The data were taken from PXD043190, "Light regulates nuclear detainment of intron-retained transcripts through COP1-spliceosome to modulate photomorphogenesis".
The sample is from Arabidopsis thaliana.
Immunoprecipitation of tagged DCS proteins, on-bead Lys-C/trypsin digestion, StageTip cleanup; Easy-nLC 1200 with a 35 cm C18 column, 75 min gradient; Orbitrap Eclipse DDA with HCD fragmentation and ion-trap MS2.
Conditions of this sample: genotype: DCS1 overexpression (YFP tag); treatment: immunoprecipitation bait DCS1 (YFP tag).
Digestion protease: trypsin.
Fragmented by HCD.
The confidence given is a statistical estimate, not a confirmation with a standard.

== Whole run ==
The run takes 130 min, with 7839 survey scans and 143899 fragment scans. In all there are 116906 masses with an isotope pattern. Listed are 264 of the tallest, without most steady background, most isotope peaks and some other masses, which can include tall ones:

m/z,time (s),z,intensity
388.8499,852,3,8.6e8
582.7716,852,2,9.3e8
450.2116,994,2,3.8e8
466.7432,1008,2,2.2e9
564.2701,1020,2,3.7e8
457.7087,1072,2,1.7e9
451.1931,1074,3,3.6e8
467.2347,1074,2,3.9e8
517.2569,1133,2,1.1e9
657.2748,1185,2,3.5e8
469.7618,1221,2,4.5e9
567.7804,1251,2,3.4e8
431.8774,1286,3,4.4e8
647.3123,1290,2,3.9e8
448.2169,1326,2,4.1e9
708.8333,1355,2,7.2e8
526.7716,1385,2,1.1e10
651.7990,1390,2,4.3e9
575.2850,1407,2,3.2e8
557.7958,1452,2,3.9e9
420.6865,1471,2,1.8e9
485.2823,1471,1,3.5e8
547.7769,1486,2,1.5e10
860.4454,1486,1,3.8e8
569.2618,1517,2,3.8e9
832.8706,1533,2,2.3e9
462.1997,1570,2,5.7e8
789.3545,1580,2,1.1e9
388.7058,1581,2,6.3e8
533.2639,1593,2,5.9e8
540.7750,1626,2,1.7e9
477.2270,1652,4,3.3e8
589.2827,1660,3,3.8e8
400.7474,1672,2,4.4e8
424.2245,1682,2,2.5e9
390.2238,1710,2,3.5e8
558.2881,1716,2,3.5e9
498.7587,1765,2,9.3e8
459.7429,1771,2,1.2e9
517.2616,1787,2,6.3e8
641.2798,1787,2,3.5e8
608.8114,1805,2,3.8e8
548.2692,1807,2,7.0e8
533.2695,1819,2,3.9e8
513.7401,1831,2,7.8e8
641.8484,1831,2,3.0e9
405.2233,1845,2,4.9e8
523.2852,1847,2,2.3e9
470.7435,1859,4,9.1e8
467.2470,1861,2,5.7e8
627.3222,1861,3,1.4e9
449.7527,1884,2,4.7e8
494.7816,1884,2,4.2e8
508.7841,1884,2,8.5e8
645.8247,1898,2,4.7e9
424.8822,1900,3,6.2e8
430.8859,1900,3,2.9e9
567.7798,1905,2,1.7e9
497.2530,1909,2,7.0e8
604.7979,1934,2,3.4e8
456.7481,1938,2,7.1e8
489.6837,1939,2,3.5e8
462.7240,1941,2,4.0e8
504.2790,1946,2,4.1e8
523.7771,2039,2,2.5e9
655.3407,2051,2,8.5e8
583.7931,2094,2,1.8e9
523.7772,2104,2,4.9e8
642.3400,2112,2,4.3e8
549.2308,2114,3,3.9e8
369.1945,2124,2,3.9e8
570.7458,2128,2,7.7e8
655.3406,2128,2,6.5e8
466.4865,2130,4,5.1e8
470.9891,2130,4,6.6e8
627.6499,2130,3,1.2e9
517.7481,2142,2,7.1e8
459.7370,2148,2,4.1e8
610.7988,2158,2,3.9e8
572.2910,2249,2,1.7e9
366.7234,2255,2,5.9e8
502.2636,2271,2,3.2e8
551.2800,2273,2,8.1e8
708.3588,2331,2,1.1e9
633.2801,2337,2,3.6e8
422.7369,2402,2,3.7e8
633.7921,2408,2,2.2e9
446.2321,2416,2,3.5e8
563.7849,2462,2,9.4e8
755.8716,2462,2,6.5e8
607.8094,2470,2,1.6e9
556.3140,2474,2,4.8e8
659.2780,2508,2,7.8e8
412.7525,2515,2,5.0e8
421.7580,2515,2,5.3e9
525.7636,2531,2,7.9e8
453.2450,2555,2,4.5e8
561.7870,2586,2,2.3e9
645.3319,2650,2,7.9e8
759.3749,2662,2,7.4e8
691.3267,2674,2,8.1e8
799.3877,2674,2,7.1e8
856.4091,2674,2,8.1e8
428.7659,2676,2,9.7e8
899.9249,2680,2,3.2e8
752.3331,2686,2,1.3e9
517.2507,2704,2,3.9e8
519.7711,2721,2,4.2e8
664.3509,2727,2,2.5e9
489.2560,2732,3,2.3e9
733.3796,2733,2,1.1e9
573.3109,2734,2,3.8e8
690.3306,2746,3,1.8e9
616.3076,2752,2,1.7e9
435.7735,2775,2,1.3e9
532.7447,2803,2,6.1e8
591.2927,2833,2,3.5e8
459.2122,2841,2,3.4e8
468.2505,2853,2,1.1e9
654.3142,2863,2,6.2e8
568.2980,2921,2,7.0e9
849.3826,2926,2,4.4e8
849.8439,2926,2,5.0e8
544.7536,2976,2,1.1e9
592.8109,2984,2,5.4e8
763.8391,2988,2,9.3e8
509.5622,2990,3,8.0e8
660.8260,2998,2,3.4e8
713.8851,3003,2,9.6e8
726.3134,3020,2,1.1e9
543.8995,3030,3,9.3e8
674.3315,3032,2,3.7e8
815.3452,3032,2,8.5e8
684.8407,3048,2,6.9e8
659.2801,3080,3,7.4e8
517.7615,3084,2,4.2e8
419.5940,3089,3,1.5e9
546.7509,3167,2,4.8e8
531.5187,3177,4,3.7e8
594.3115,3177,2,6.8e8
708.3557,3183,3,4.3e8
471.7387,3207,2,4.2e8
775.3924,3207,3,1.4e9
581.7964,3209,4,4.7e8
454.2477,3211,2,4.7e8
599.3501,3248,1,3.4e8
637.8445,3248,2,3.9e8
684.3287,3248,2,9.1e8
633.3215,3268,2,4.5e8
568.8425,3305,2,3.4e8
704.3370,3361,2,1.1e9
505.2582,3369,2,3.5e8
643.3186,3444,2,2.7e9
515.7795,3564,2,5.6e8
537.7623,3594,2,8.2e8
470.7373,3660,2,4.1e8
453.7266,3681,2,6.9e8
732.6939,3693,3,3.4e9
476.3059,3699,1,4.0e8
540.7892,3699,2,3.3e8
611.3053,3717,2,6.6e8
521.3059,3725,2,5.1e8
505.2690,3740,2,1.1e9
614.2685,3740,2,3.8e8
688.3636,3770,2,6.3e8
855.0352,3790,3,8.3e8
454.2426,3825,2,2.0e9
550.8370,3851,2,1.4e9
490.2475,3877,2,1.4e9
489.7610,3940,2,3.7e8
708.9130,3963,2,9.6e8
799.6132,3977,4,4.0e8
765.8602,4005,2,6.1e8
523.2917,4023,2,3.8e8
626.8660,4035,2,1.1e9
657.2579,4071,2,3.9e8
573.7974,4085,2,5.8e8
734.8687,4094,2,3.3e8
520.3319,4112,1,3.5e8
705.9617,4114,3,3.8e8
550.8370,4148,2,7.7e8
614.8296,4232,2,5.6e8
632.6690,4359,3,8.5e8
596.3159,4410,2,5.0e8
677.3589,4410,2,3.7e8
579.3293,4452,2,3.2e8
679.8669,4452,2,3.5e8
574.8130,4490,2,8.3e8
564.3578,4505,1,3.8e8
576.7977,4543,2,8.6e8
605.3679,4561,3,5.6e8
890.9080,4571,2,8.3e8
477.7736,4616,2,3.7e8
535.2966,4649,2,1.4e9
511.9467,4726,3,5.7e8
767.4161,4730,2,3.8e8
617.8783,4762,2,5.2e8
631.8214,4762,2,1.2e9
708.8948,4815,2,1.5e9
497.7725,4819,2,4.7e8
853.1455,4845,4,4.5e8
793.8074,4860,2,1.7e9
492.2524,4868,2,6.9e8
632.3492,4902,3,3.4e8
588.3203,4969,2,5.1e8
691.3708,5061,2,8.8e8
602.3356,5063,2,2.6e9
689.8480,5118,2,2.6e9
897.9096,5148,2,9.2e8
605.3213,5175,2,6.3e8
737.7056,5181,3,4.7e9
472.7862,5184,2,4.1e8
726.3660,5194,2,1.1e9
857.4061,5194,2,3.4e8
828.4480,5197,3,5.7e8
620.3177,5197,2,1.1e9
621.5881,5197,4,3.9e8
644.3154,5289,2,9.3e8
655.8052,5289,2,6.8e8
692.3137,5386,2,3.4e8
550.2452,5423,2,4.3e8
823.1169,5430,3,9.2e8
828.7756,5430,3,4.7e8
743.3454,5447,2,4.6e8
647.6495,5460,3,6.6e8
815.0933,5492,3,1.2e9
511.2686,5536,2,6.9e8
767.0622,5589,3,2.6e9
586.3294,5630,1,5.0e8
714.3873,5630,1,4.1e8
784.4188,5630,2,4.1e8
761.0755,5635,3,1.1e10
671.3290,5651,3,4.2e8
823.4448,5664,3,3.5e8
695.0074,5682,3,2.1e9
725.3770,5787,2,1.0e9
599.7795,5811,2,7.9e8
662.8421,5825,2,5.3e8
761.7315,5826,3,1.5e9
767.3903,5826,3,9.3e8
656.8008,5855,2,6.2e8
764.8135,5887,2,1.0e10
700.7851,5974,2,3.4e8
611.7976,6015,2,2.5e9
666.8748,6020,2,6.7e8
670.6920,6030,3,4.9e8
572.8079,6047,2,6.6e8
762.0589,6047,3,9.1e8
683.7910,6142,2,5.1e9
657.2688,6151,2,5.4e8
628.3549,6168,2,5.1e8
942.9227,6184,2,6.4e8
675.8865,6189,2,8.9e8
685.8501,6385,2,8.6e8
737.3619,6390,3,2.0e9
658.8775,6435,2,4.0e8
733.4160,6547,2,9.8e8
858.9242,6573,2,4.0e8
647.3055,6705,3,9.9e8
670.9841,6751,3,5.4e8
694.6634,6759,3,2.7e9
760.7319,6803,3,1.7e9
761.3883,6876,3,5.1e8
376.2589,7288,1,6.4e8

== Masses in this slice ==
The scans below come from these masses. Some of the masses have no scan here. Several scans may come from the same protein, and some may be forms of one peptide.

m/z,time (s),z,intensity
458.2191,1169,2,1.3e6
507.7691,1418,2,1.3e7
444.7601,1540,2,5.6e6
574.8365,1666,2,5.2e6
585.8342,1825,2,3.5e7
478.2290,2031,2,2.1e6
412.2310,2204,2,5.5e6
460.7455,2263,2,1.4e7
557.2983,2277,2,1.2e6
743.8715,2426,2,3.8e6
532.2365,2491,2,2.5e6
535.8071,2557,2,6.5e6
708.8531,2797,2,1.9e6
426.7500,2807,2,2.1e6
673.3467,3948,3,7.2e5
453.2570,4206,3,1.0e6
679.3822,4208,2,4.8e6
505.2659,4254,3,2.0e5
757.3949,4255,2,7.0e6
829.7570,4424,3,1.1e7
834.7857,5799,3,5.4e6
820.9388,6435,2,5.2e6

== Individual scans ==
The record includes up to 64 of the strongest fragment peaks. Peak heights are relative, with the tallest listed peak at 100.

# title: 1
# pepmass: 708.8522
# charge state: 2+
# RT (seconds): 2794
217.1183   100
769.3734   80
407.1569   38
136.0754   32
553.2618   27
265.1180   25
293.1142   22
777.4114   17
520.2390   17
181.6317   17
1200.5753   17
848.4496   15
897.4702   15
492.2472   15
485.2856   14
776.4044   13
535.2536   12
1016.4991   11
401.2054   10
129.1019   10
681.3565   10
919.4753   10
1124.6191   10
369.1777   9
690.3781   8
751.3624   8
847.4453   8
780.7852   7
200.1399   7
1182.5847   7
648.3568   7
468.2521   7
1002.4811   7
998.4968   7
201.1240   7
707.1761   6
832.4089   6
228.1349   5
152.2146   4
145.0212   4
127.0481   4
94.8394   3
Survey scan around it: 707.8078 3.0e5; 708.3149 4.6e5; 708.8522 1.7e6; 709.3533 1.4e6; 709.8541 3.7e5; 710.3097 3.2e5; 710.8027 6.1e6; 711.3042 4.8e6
Candidate: YENLKPPSSPSPT
Confidence: 99%
What each peak is: y2 at 217.1183 | y4 at 401.2054 | y8 at 769.3734 | y9 at 897.4702 | b2 at 293.1142 | b3 at 407.1569 | b4 at 520.2390 | b9 at 1016.4991 | b11 at 1200.5753 | y8-H2O at 751.3624 | b9-H2O at 998.4968 | b11-H2O at 1182.5847 | a2 at 265.1180 | a4 at 492.2472 | int(NL-CO) at 200.1399 | int(NL) at 228.1349 | int(PPSS) at 369.1777 | int(PPSSPS) at 553.2618 | imm Y at 136.0754

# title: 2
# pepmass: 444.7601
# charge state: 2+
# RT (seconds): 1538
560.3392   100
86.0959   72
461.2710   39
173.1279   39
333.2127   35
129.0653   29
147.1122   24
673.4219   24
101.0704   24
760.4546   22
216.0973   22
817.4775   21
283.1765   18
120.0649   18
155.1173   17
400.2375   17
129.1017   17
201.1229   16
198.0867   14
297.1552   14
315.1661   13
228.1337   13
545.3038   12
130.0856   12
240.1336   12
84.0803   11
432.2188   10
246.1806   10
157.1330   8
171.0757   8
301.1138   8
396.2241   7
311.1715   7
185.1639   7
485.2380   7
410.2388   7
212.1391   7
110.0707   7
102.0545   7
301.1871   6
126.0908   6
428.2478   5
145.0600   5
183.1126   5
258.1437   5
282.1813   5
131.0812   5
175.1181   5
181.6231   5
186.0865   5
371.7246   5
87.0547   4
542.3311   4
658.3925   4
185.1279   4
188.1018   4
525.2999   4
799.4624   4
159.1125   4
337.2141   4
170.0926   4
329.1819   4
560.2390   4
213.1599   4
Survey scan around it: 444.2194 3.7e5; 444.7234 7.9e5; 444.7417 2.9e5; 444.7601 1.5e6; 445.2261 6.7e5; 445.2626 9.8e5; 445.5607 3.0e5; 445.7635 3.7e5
Candidate: AGSLVQSVK
Confidence: 99%
What each peak is: y1 at 147.1122 | y2 at 246.1806 | y3 at 333.2127 | y4 at 461.2710 | y5 at 560.3392 | y6 at 673.4219 | y6++ at 337.2141 | y7 at 760.4546 | y8 at 817.4775 | b2 at 129.0653 | b3 at 216.0973 | b4 at 329.1819 | b5 at 428.2478 | y1-H2O at 129.1017 | y1-NH3 at 130.0856 | y5-H2O at 542.3311 | y7-H2O++ at 371.7246 | y8-H2O at 799.4624 | y8-H2O++ at 400.2375 | b3-H2O at 198.0867 | b4-H2O at 311.1715 | b5-H2O at 410.2388 | a2 at 101.0704 | a3 at 188.1018 | a4 at 301.1871 | int(GS) at 145.0600 | int(SL-CO) at 173.1279 | int(SL-H2O) at 183.1126 | int(LV-CO) at 185.1639 | int(SL) at 201.1229 | int(LV) at 213.1599 | int(VQ) at 228.1337 | int(GSL-H2O) at 240.1336 | int(GSL) at 258.1437 | int(VQS-H2O) at 297.1552 | int(VQS) at 315.1661 | imm K-NH3 at 84.0803 | imm L/I at 86.0959

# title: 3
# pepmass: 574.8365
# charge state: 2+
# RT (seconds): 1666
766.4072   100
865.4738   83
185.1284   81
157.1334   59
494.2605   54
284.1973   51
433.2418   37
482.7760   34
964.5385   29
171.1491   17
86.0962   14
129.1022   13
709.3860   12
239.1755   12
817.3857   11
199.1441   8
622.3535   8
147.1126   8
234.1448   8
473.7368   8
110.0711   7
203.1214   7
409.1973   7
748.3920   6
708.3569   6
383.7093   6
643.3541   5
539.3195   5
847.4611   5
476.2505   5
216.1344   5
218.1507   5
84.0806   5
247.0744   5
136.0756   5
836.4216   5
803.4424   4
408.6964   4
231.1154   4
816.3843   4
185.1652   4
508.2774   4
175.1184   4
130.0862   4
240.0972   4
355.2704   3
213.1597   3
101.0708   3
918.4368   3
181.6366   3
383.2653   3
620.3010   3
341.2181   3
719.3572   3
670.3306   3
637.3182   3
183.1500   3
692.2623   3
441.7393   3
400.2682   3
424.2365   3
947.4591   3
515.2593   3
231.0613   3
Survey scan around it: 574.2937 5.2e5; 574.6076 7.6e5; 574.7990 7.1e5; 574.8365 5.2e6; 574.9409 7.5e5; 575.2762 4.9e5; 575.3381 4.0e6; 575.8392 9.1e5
Candidate: ALVVGSKPYSK
Confidence: 99%
What each peak is: y1 at 147.1126 | y2 at 234.1448 | y4 at 494.2605 | y5 at 622.3535 | y6 at 709.3860 | y7 at 766.4072 | y7++ at 383.7093 | y8 at 865.4738 | y8++ at 433.2418 | y9 at 964.5385 | y9++ at 482.7760 | y10++ at 539.3195 | b2 at 185.1284 | b3 at 284.1973 | b4 at 383.2653 | y1-H2O at 129.1022 | y1-NH3 at 130.0862 | y2-H2O at 216.1344 | y4-H2O at 476.2505 | y7-H2O at 748.3920 | y8-H2O at 847.4611 | y8-H2O++ at 424.2365 | a2 at 157.1334 | a4 at 355.2704 | int(VV-CO) at 171.1491 | int(LV-CO) at 185.1652 | int(VV) at 199.1441 | int(LV) at 213.1597 | imm K-NH3 at 84.0806 | imm L/I at 86.0962 | imm Y at 136.0756

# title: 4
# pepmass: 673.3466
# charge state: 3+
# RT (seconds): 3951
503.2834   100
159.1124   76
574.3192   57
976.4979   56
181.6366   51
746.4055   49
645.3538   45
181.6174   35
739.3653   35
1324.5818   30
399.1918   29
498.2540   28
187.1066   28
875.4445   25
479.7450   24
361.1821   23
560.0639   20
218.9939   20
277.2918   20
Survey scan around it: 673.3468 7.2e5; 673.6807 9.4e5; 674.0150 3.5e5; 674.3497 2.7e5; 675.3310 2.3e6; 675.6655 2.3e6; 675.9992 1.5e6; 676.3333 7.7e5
Candidate: SVPETAVATSVTETAAPATSK
Confidence: 90%
What each peak is: y5 at 503.2834 | y6 at 574.3192 | y7 at 645.3538 | y8 at 746.4055 | y9 at 875.4445 | y10 at 976.4979 | b2 at 187.1066 | y10-H2O++ at 479.7450 | a2 at 159.1124 | int(PETAV) at 498.2540

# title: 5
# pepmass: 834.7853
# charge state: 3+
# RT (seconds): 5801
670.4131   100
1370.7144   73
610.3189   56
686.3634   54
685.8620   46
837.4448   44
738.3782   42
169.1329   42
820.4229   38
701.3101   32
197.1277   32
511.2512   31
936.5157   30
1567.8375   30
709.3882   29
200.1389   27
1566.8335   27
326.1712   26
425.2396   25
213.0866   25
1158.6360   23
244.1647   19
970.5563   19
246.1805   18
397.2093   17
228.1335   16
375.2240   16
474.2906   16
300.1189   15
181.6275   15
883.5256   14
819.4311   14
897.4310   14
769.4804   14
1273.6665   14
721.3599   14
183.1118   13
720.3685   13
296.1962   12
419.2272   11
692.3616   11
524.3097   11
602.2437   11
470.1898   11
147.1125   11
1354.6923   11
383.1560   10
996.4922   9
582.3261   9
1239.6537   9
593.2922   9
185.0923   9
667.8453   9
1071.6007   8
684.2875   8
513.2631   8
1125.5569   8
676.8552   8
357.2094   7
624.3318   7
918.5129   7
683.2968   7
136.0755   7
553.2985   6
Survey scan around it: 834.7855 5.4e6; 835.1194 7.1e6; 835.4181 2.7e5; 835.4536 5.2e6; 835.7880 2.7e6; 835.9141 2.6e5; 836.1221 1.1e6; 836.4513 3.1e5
Candidate: QVPVEANVVPVPDSTSNVPVVEVK
Confidence: 99%
What each peak is: y1 at 147.1125 | y2 at 246.1805 | y3 at 375.2240 | y4 at 474.2906 | y6 at 670.4131 | y7 at 769.4804 | y8 at 883.5256 | y9 at 970.5563 | y10 at 1071.6007 | y11 at 1158.6360 | y12 at 1273.6665 | y13 at 1370.7144 | y13++ at 685.8620 | y15 at 1566.8335 | b2 at 228.1335 | b5 at 553.2985 | b6 at 624.3318 | b7 at 738.3782 | b8 at 837.4448 | b9 at 936.5157 | y3-H2O at 357.2094 | y13-H2O++ at 676.8552 | b7-H2O at 720.3685 | b8-H2O at 819.4311 | b8-NH3 at 820.4229 | b9-H2O at 918.5129 | a2 at 200.1389 | int(VP-CO) at 169.1329 | int(PD-CO) at 185.0923 | int(VP) at 197.1277 | int(PD) at 213.0866 | int(VPV) at 296.1962 | int(PDS) at 300.1189 | int(PVE) at 326.1712 | int(PVEA) at 397.2093 | int(VPVE) at 425.2396 | int(PVEAN) at 511.2512 | int(PVVEV) at 524.3097 | int(PDSTSN) at 602.2437 | int(PVEANV) at 610.3189 | y13++ isotope at 686.3634 | y15 isotope at 1567.8375

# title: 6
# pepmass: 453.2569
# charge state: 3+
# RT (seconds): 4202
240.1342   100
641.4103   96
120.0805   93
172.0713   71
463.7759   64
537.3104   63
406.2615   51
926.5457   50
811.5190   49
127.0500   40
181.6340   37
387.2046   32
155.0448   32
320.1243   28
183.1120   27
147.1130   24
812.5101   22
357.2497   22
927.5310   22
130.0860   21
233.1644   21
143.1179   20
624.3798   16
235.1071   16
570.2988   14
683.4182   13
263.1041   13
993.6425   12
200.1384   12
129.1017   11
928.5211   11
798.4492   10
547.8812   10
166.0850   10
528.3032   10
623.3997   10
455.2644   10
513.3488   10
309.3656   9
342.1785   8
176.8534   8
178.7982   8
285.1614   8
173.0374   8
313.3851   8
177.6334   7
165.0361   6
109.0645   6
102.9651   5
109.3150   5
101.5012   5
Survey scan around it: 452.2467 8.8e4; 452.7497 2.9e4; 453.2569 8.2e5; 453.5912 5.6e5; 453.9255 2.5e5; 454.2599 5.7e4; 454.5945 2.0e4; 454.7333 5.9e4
Candidate: GNIFDGIQRPLK
Confidence: 99%
What each peak is: y1 at 147.1130 | y3 at 357.2497 | y4 at 513.3488 | y5 at 641.4103 | y7 at 811.5190 | y7++ at 406.2615 | y8 at 926.5457 | y8++ at 463.7759 | y9++ at 537.3104 | b2 at 172.0713 | y1-H2O at 129.1017 | y1-NH3 at 130.0860 | y5-NH3 at 624.3798 | y8-NH3++ at 455.2644 | y9-H2O++ at 528.3032 | b2-NH3 at 155.0448 | int(FD-CO) at 235.1071 | int(FD) at 263.1041 | int(FDG) at 320.1243 | imm F at 120.0805

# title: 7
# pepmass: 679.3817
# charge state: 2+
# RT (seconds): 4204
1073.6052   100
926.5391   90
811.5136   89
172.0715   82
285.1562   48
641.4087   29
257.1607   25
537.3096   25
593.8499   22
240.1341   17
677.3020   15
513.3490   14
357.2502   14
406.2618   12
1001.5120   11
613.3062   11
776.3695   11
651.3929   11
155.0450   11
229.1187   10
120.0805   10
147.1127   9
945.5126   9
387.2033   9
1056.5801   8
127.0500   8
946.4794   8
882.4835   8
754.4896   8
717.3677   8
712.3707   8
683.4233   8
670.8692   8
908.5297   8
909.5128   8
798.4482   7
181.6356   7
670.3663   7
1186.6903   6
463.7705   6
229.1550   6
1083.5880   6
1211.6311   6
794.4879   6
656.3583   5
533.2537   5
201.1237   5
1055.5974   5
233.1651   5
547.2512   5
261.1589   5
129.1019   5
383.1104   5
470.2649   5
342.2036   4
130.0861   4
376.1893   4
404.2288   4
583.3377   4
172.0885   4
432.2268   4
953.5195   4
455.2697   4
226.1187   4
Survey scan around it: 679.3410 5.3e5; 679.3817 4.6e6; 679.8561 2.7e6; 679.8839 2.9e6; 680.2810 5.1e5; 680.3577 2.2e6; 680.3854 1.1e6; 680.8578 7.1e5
The same neutral mass as scan 6, at another charge and at about the same time. Shared peaks include that scan's y3, y4, y5, y7, y7++, y8, y8++ and y9++.
Candidate: GNIFDGIQRPLK
Confidence: 99%
What each peak is: y1 at 147.1127 | y3 at 357.2502 | y4 at 513.3490 | y5 at 641.4087 | y6 at 754.4896 | y7 at 811.5136 | y7++ at 406.2618 | y8 at 926.5391 | y8++ at 463.7705 | y9 at 1073.6052 | y9++ at 537.3096 | y10 at 1186.6903 | y10++ at 593.8499 | b2 at 172.0715 | b3 at 285.1562 | b4 at 432.2268 | b5 at 547.2512 | b7 at 717.3677 | b9 at 1001.5120 | b11 at 1211.6311 | y1-H2O at 129.1019 | y1-NH3 at 130.0861 | y7-NH3 at 794.4879 | y8-H2O at 908.5297 | y8-NH3 at 909.5128 | y8-NH3++ at 455.2697 | y9-H2O at 1055.5974 | y9-NH3 at 1056.5801 | b2-NH3 at 155.0450 | a3 at 257.1607 | a4 at 404.2288 | prec-H2O++ at 670.3663 | prec-NH3++ at 670.8692 | int(IF-CO) at 233.1651 | int(IF) at 261.1589 | int(IFD) at 376.1893 | imm F at 120.0805

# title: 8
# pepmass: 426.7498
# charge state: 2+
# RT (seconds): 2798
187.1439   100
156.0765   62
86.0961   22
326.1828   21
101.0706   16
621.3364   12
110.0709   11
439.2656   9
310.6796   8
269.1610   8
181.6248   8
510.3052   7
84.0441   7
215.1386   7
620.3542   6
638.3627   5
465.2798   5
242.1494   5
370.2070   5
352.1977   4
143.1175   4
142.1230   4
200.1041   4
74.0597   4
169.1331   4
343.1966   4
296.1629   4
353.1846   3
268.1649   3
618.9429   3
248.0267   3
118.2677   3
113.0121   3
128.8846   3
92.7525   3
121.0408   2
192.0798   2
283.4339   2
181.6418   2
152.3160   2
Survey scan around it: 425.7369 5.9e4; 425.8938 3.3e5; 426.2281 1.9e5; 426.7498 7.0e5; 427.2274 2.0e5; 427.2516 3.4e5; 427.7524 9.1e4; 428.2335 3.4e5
Candidate: TIQAIGLH
Confidence: 99%
What each peak is: y1 at 156.0765 | y2 at 269.1610 | y3 at 326.1828 | y4 at 439.2656 | y5 at 510.3052 | y6 at 638.3627 | b2 at 215.1386 | b3 at 343.1966 | y6-NH3 at 621.3364 | a1 at 74.0597 | a2 at 187.1439 | int(QA) at 200.1041 | int(IQ) at 242.1494 | int(QAIG) at 370.2070 | imm Q-NH3 at 84.0441 | imm L/I at 86.0961 | imm Q at 101.0706 | imm H at 110.0709

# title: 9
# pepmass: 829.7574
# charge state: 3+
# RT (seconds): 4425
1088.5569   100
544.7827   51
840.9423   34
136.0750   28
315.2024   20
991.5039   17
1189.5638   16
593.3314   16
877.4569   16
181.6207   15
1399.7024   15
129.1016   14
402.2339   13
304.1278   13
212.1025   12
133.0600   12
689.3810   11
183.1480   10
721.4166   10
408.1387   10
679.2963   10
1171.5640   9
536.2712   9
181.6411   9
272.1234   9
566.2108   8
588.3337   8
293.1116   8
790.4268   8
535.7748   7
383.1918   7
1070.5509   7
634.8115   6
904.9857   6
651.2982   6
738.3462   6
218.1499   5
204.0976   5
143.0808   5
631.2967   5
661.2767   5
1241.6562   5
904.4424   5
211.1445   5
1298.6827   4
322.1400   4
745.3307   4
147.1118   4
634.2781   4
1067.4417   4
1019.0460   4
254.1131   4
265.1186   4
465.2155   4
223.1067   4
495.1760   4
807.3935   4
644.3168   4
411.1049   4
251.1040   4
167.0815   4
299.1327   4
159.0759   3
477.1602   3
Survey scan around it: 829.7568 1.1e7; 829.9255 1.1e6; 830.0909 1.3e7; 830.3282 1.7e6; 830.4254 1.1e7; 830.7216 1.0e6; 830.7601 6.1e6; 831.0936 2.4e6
Candidate: ASYEDLKPPTSPIPNSTTSVSPAK
Confidence: 99%
What each peak is: y1 at 147.1118 | y2 at 218.1499 | y3 at 315.2024 | y4 at 402.2339 | y6 at 588.3337 | y7 at 689.3810 | y8 at 790.4268 | y9 at 877.4569 | y10 at 991.5039 | y11 at 1088.5569 | y11++ at 544.7827 | y13 at 1298.6827 | y17++ at 840.9423 | y18++ at 904.9857 | y20++ at 1019.0460 | b2 at 159.0759 | b3 at 322.1400 | b5 at 566.2108 | b6 at 679.2963 | b7 at 807.3935 | b8 at 904.4424 | b11 at 1189.5638 | b13 at 1399.7024 | y1-H2O at 129.1016 | y11-H2O at 1070.5509 | y11-H2O++ at 535.7748 | y11-NH3++ at 536.2712 | b3-H2O at 304.1278 | b6-H2O at 661.2767 | b11-H2O at 1171.5640 | b12-H2O++ at 634.8115 | a6 at 651.2982 | int(PI-CO) at 183.1480 | int(PI) at 211.1445 | int(PN) at 212.1025 | int(SY-CO) at 223.1067 | int(SY) at 251.1040 | int(YE-CO) at 265.1186 | int(YE) at 293.1116 | int(PNS) at 299.1327 | int(PPTS) at 383.1918 | int(YED) at 408.1387 | int(PPTSPI) at 593.3314 | imm Y at 136.0750

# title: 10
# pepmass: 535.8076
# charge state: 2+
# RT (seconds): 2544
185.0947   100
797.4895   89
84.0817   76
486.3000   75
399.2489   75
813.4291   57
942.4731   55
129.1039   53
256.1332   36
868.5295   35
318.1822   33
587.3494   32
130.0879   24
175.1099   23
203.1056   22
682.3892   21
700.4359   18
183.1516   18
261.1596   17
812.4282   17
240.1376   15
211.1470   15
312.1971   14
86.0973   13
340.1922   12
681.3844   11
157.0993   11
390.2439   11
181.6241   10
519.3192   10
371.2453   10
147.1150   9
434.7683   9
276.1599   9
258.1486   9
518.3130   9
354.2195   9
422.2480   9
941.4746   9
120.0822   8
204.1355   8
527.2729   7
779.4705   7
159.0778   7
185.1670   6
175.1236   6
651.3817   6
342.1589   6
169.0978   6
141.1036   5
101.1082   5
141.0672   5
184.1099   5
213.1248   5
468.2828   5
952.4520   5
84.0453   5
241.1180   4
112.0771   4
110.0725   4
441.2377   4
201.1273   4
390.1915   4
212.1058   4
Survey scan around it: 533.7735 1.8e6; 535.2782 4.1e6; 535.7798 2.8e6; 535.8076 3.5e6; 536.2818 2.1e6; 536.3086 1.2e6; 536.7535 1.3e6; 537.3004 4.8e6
Candidate: TTAPLTPIEK
Confidence: 99%
What each peak is: y1 at 147.1150 | y2 at 276.1599 | y4 at 486.3000 | y5 at 587.3494 | y6 at 700.4359 | y7 at 797.4895 | y7++ at 399.2489 | y8 at 868.5295 | y8++ at 434.7683 | b2 at 203.1056 | b7 at 682.3892 | y1-H2O at 129.1039 | y1-NH3 at 130.0879 | y2-H2O at 258.1486 | y7-H2O++ at 390.2439 | b2-H2O at 185.0947 | b3-H2O at 256.1332 | a2 at 175.1099 | int(PL-CO) at 183.1516 | int(PL) at 211.1470 | int(PLT) at 312.1971 | int(PIE) at 340.1922 | int(PLTPIE) at 651.3817 | imm E-H2O at 84.0453 | imm K-NH3 at 84.0817 | imm L/I at 86.0973 | imm K at 101.1082

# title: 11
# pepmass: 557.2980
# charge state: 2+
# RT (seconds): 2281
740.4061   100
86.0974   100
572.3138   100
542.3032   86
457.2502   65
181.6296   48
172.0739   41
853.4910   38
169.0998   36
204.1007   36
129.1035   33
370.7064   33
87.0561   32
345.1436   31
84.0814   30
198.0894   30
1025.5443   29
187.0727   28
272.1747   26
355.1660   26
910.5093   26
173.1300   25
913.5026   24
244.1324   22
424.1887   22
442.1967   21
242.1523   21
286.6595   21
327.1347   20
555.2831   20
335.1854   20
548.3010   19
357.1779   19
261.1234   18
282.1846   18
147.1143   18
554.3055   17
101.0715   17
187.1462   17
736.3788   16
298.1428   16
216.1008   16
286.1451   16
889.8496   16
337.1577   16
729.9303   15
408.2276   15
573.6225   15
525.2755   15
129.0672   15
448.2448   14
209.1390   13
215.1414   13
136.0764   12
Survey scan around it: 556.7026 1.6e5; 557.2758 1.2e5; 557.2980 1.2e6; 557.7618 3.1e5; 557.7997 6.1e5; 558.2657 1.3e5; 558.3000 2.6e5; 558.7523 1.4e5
Candidate: KDSIQPALGNA
Confidence: 99%
What each peak is: y2 at 204.1007 | y3 at 261.1234 | y6 at 542.3032 | b2 at 244.1324 | b5 at 572.3138 | b5++ at 286.6595 | b6++ at 335.1854 | b7 at 740.4061 | b7++ at 370.7064 | b8 at 853.4910 | b9 at 910.5093 | y2-NH3 at 187.0727 | y4-NH3 at 357.1779 | y6-NH3 at 525.2755 | b5-H2O at 554.3055 | b5-NH3 at 555.2831 | prec-H2O++ at 548.3010 | int(PA) at 169.0998 | int(GN) at 172.0739 | int(IQ) at 242.1523 | int(PAL) at 282.1846 | imm K-NH3 at 84.0814 | imm L/I at 86.0974 | imm N at 87.0561 | imm Q at 101.0715

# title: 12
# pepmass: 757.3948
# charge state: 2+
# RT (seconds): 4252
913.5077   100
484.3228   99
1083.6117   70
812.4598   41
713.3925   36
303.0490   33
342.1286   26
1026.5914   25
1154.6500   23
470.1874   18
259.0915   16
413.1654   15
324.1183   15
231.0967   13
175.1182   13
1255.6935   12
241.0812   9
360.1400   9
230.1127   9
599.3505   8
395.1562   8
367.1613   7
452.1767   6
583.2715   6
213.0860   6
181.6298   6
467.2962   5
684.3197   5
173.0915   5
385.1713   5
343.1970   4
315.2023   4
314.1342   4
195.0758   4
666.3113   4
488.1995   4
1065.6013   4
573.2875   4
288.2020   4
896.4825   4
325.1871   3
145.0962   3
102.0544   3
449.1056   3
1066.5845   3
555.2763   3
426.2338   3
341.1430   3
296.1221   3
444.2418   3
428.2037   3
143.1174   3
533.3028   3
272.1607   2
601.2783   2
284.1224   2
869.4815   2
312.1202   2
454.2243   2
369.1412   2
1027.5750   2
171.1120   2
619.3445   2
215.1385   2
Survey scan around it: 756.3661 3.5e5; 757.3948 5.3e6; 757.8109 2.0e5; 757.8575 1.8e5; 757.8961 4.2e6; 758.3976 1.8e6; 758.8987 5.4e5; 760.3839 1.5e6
Candidate: EETAGLTVNDPVLR
Confidence: 99%
What each peak is: y1 at 175.1182 | y2 at 288.2020 | y4 at 484.3228 | y5 at 599.3505 | y6 at 713.3925 | y7 at 812.4598 | y8 at 913.5077 | y9 at 1026.5914 | y10 at 1083.6117 | y11 at 1154.6500 | y12 at 1255.6935 | b2 at 259.0915 | b3 at 360.1400 | b5 at 488.1995 | b6 at 601.2783 | y4-NH3 at 467.2962 | y8-NH3 at 896.4825 | y10-H2O at 1065.6013 | y10-NH3 at 1066.5845 | y10-H2O++ at 533.3028 | y12-H2O++ at 619.3445 | b2-H2O at 241.0812 | b3-H2O at 342.1286 | b4-H2O at 413.1654 | b5-H2O at 470.1874 | b6-H2O at 583.2715 | b7-H2O at 684.3197 | a1 at 102.0544 | a2 at 231.0967 | a6 at 573.2875 | int(GL-CO) at 143.1174 | int(TA-CO) at 145.0962 | int(GL) at 171.1120 | int(TA) at 173.0915 | int(DP) at 213.0860 | int(LT) at 215.1385 | int(TAG) at 230.1127 | int(GLT) at 272.1607 | int(TAGL) at 343.1970

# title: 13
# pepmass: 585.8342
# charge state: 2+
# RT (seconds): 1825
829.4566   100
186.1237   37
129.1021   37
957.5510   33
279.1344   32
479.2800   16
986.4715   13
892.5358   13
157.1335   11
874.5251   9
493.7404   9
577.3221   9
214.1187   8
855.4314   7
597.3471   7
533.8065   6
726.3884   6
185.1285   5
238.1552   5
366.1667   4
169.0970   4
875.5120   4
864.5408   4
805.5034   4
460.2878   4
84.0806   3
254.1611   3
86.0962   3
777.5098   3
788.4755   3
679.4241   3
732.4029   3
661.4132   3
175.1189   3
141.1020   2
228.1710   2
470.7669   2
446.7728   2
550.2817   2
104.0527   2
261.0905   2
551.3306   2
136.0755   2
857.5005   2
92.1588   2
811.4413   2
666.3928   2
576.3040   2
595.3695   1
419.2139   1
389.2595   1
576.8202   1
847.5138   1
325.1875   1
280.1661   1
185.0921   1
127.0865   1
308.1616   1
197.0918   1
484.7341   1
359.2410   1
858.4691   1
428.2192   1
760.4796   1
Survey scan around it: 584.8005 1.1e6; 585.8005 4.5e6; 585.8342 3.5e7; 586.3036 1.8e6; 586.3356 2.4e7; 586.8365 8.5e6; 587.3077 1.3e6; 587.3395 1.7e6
Candidate: NVKPRPLSPY
Confidence: 99%
What each peak is: y2 at 279.1344 | y3 at 366.1667 | y5 at 576.3040 | y6 at 732.4029 | y7 at 829.4566 | y8 at 957.5510 | y8++ at 479.2800 | b2 at 214.1187 | b5 at 595.3695 | b7 at 805.5034 | b8 at 892.5358 | b8++ at 446.7728 | y7-H2O at 811.4413 | y8-NH3++ at 470.7669 | b2-NH3 at 197.0918 | b3-NH3 at 325.1875 | b7-NH3 at 788.4755 | b8-H2O at 874.5251 | b8-NH3 at 875.5120 | a2 at 186.1237 | a7 at 777.5098 | a8 at 864.5408 | prec-NH3++ at 577.3221 | int(SP) at 185.0921 | int(VK) at 228.1710 | int(PR) at 254.1611 | int(PRPLS) at 551.3306 | imm K-NH3 at 84.0806 | imm L/I at 86.0962 | imm Y at 136.0755

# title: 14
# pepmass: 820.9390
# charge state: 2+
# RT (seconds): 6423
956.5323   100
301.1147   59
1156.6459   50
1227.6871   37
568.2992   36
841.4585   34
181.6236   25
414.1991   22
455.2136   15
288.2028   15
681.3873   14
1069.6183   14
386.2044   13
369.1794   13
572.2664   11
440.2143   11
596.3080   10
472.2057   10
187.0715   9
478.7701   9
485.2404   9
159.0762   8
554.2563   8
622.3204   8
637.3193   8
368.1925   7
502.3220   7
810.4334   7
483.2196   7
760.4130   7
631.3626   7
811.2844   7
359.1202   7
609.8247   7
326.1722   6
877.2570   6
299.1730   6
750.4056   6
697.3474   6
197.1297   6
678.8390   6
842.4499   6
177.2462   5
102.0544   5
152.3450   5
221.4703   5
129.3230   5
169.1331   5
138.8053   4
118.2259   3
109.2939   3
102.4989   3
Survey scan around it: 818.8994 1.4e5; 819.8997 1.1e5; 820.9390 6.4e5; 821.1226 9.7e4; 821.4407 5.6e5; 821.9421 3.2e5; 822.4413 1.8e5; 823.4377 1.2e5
Candidate: DANLASIPVEELIEK
Confidence: 99%
What each peak is: y4 at 502.3220 | y5 at 631.3626 | y6 at 760.4130 | y8 at 956.5323 | y8++ at 478.7701 | y9 at 1069.6183 | y10 at 1156.6459 | y11 at 1227.6871 | b2 at 187.0715 | b3 at 301.1147 | b4 at 414.1991 | b5 at 485.2404 | b6 at 572.2664 | y7-H2O at 841.4585 | y7-NH3 at 842.4499 | b6-H2O at 554.2563 | a2 at 159.0762 | a4 at 386.2044 | int(PV-CO) at 169.1331 | int(PV) at 197.1297 | int(ANL) at 299.1730 | int(PVE) at 326.1722 | int(PVEE) at 455.2136 | int(PVEEL) at 568.2992 | int(PVEELI) at 681.3873 | imm E at 102.0544

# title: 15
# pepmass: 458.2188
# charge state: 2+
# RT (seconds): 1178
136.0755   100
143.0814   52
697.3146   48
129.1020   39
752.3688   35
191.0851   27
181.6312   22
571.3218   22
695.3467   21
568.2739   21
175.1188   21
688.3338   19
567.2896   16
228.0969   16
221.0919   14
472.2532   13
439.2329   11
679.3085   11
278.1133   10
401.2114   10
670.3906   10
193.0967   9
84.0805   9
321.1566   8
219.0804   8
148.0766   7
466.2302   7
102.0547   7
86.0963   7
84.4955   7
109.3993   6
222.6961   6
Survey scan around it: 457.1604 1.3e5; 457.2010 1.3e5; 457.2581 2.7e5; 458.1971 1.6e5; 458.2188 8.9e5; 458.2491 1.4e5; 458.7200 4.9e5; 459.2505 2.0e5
Candidate: YGGATAGYR
Confidence: 98%
What each peak is: y1 at 175.1188 | y5 at 567.2896 | y7 at 695.3467 | y8 at 752.3688 | b2 at 221.0919 | b3 at 278.1133 | y2-NH3 at 321.1566 | a2 at 193.0967 | imm Y at 136.0755

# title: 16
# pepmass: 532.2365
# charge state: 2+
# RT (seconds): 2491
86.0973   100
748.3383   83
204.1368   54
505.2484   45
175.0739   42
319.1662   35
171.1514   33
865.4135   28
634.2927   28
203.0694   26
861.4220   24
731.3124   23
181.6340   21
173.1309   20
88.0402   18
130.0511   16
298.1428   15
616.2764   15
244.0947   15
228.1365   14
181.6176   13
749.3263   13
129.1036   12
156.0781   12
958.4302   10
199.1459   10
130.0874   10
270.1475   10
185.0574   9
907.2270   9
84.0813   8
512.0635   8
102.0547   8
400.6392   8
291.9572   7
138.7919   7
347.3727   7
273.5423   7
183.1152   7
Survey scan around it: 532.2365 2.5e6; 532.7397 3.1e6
Candidate: DSLNEWDGK
Confidence: 99%
What each peak is: y2 at 204.1368 | y3 at 319.1662 | y4 at 505.2484 | y5 at 634.2927 | y6 at 748.3383 | y7 at 861.4220 | b2 at 203.0694 | y1-H2O at 129.1036 | y1-NH3 at 130.0874 | y5-H2O at 616.2764 | y6-NH3 at 731.3124 | b2-H2O at 185.0574 | b3-H2O at 298.1428 | a1 at 88.0402 | a2 at 175.0739 | int(LN) at 228.1365 | int(NE) at 244.0947 | imm K-NH3 at 84.0813 | imm L/I at 86.0973

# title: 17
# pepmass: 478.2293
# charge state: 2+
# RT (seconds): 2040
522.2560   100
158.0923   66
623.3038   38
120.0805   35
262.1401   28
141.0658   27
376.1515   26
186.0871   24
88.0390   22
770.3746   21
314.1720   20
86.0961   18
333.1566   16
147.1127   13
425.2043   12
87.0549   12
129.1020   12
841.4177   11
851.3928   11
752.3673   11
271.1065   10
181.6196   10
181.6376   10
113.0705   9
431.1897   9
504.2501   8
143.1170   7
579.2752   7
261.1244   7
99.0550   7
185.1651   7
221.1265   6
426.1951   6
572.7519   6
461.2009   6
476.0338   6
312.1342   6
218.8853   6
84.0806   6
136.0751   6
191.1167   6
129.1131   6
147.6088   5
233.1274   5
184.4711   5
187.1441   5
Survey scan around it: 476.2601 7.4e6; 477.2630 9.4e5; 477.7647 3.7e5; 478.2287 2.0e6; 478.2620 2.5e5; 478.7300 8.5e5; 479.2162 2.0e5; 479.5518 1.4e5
Candidate: NAFTPYDK
Confidence: 99%
What each peak is: y1 at 147.1127 | y2 at 262.1401 | y3 at 425.2043 | y4 at 522.2560 | y5 at 623.3038 | y6 at 770.3746 | y7 at 841.4177 | b2 at 186.0871 | b3 at 333.1566 | y1-H2O at 129.1020 | y4-H2O at 504.2501 | y6-H2O at 752.3673 | a1 at 87.0549 | a2 at 158.0923 | int(PY-CO) at 233.1274 | int(PY) at 261.1244 | int(PYD) at 376.1515 | imm K-NH3 at 84.0806 | imm D at 88.0390 | imm F at 120.0805 | imm Y at 136.0751

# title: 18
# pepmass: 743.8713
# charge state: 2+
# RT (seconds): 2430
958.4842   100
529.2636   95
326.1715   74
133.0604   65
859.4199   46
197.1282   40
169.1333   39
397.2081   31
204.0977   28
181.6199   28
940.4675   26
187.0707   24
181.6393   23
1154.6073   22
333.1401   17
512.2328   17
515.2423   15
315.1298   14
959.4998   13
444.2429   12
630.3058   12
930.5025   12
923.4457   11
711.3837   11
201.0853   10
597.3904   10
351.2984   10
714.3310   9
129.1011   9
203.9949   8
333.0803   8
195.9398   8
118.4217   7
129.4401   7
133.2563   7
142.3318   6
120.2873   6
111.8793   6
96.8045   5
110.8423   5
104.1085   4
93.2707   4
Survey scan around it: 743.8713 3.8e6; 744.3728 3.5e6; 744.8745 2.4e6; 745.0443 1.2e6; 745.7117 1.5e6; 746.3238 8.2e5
Candidate: SKEVDATQVPVEAN
Confidence: 99%
What each peak is: y1 at 133.0604 | y2 at 204.0977 | y3 at 333.1401 | y5 at 529.2636 | b4 at 444.2429 | b6 at 630.3058 | b8 at 859.4199 | b9 at 958.4842 | b11 at 1154.6073 | y2-NH3 at 187.0707 | y3-H2O at 315.1298 | y5-NH3 at 512.2328 | b7-NH3 at 714.3310 | b9-H2O at 940.4675 | int(VP-CO) at 169.1333 | int(VP) at 197.1282 | int(EA) at 201.0853 | int(PVE) at 326.1715 | int(PVEA) at 397.2081

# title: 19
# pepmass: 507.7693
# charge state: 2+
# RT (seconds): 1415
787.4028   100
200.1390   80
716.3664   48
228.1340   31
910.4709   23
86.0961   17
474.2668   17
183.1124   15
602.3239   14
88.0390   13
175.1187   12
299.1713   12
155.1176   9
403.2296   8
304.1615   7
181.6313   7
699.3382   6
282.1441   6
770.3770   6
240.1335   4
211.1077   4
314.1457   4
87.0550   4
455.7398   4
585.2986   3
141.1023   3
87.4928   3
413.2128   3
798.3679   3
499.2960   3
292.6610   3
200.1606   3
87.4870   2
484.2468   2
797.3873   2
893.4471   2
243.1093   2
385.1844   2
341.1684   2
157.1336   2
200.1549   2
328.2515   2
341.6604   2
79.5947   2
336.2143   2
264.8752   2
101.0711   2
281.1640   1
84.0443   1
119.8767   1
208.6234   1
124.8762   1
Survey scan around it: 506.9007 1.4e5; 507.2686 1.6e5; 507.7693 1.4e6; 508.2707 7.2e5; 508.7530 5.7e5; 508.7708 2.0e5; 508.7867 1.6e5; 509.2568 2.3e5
Candidate: NLANQAVER
Confidence: 99%
What each peak is: y1 at 175.1187 | y2 at 304.1615 | y3 at 403.2296 | y4 at 474.2668 | y5 at 602.3239 | y6 at 716.3664 | y7 at 787.4028 | b2 at 228.1340 | b3 at 299.1713 | b4 at 413.2128 | y5-NH3 at 585.2986 | y5-H2O++ at 292.6610 | y6-NH3 at 699.3382 | y7-NH3 at 770.3770 | b2-NH3 at 211.1077 | b3-H2O at 281.1640 | b3-NH3 at 282.1441 | a1 at 87.0550 | a2 at 200.1390 | int(NQ) at 243.1093 | int(ANQ) at 314.1457 | int(ANQA) at 385.1844 | imm E-H2O at 84.0443 | imm L/I at 86.0961 | imm Q at 101.0711

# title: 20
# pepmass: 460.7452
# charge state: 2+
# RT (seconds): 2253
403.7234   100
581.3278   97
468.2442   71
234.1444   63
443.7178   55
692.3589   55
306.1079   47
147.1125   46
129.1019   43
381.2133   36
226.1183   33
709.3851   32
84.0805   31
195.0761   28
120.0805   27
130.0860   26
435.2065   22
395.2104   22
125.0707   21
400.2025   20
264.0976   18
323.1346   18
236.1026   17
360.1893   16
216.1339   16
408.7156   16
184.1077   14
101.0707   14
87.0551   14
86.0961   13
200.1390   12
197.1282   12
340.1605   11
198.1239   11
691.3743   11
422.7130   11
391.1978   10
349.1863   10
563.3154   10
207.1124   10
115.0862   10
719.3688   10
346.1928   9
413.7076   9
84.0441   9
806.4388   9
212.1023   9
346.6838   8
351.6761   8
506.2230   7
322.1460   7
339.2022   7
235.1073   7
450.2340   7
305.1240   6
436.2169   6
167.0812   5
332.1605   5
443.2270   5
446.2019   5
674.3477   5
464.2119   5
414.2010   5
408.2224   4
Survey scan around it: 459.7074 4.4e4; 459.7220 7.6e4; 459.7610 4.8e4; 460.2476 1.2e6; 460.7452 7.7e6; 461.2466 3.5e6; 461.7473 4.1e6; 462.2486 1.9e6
Candidate: NPQLSFSK
Confidence: 99%
What each peak is: y1 at 147.1125 | y2 at 234.1444 | y3 at 381.2133 | y4 at 468.2442 | y5 at 581.3278 | y6 at 709.3851 | y7 at 806.4388 | y7++ at 403.7234 | b2 at 212.1023 | b3 at 340.1605 | y1-H2O at 129.1019 | y1-NH3 at 130.0860 | y2-H2O at 216.1339 | y4-H2O at 450.2340 | y5-H2O at 563.3154 | y6-H2O at 691.3743 | y6-NH3 at 692.3589 | y6-H2O++ at 346.1928 | y6-NH3++ at 346.6838 | y7-NH3++ at 395.2104 | b2-NH3 at 195.0761 | b3-NH3 at 323.1346 | b4-NH3 at 436.2169 | a1 at 87.0551 | a2 at 184.1077 | int(PQ-CO) at 198.1239 | int(SF-CO) at 207.1124 | int(PQ) at 226.1183 | int(SF) at 235.1073 | int(PQL) at 339.2022 | imm Q-NH3 at 84.0441 | imm K-NH3 at 84.0805 | imm L/I at 86.0961 | imm Q at 101.0707 | imm F at 120.0805

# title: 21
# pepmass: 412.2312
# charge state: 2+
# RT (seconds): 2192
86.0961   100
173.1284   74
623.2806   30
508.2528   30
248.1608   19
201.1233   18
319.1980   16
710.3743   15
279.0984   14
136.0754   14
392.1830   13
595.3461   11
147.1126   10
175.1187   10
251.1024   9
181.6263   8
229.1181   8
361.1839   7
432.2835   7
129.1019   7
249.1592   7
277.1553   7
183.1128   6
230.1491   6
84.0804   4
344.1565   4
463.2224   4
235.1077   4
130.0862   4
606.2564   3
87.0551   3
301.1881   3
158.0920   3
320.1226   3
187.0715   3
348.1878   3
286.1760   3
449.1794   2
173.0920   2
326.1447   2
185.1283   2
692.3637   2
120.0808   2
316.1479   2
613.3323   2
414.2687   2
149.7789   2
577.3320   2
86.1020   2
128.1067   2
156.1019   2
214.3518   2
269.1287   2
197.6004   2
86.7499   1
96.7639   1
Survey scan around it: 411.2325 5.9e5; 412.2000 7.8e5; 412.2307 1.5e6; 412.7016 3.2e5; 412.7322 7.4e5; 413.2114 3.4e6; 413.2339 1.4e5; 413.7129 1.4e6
Candidate: IDYLATK
Confidence: 95%
What each peak is: y1 at 147.1126 | y2 at 248.1608 | y3 at 319.1980 | y4 at 432.2835 | y5 at 595.3461 | y6 at 710.3743 | b2 at 229.1181 | b3 at 392.1830 | y1-H2O at 129.1019 | y1-NH3 at 130.0862 | y2-H2O at 230.1491 | y3-H2O at 301.1881 | y4-H2O at 414.2687 | y5-H2O at 577.3320 | y6-H2O at 692.3637 | a2 at 201.1233 | int(AT) at 173.0920 | int(LA) at 185.1283 | int(YL-CO) at 249.1592 | int(DY-CO) at 251.1024 | int(YL) at 277.1553 | int(DY) at 279.0984 | int(LAT) at 286.1760 | int(DYLA) at 463.2224 | imm K-NH3 at 84.0804 | imm L/I at 86.0961 | imm Y at 136.0754

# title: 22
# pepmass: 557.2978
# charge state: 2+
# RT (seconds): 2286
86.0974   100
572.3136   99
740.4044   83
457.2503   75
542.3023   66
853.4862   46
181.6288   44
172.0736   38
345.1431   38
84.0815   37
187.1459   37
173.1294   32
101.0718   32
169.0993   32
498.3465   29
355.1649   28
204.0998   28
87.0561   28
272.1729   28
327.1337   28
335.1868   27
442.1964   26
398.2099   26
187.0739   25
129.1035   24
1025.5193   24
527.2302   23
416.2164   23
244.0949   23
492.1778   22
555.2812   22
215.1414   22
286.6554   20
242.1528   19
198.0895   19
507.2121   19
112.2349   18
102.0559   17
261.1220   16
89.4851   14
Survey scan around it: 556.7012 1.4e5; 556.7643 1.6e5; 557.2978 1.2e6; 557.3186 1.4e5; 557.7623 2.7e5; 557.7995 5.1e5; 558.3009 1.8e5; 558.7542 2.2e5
The same precursor as scan 11 and at about the same time. Shared peaks include that scan's b5, b5++, b6++, b7, b8, y2, y3 and y6.
Candidate: KDSIQPALGNA
Confidence: 99%
What each peak is: y2 at 204.0998 | y3 at 261.1220 | y6 at 542.3023 | b5 at 572.3136 | b5++ at 286.6554 | b6++ at 335.1868 | b7 at 740.4044 | b8 at 853.4862 | y2-NH3 at 187.0739 | y3-NH3 at 244.0949 | b5-NH3 at 555.2812 | int(PA) at 169.0993 | int(GN) at 172.0736 | int(IQ) at 242.1528 | imm K-NH3 at 84.0815 | imm L/I at 86.0974 | imm N at 87.0561 | imm Q at 101.0718

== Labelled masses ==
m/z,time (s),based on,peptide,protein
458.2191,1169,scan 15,YGGATAGYR,Glutamate decarboxylase (A0A7G2ER20)
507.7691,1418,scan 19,NLANQAVER,VHA-A
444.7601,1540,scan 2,AGSLVQSVK,TIC62
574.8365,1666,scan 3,ALVVGSKPYSK,FKBP17-2
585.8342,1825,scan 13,NVKPRPLSPY,TIC62
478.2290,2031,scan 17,NAFTPYDK,VHA-A
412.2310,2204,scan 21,IDYLATK,TIC62
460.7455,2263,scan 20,NPQLSFSK,TIC62
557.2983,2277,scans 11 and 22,KDSIQPALGNA,TIC62
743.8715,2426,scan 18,SKEVDATQVPVEAN,TIC62
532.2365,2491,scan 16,DSLNEWDGK,Glutamate decarboxylase (A0A7G2ER20)
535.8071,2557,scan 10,TTAPLTPIEK,TIC62
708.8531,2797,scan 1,YENLKPPSSPSPT,TIC62
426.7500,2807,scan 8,TIQAIGLH,EIF4A3
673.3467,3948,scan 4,SVPETAVATSVTETAAPATSK,TIC62
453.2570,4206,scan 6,GNIFDGIQRPLK,VHA-A
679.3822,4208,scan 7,GNIFDGIQRPLK,VHA-A
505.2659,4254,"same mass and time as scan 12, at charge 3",EETAGLTVNDPVLR,VHA-A
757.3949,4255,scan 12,EETAGLTVNDPVLR,VHA-A
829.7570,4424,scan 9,ASYEDLKPPTSPIPNSTTSVSPAK,TIC62
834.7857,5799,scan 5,QVPVEANVVPVPDSTSNVPVVEVK,TIC62
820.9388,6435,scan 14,DANLASIPVEELIEK,AHA2

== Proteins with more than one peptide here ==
- Scans 1, 2, 4, 5, 9, 10, 11, 13, 18, 20, 21 and 22: 11 peptides of Protein TIC 62, chloroplastic (TIC62, Q8H0U5). These scans cover residues 118-126, 153-163, 186-192, 297-304, 312-321, 371-435, 451-463 and 509-529 of its 641 residues.
- Scans 6, 7, 12, 17 and 19: 4 peptides of V-type proton ATPase catalytic subunit A (VHA-A, O23654). These scans cover residues 71-84, 99-110, 526-533 and 552-560 of its 623 residues.
- Scans 15 and 16: 2 peptides of Glutamate decarboxylase (AT9943_LOCUS11328, A0A7G2ER20). These scans cover residues 416-424 and 515-523 of its 1102 residues.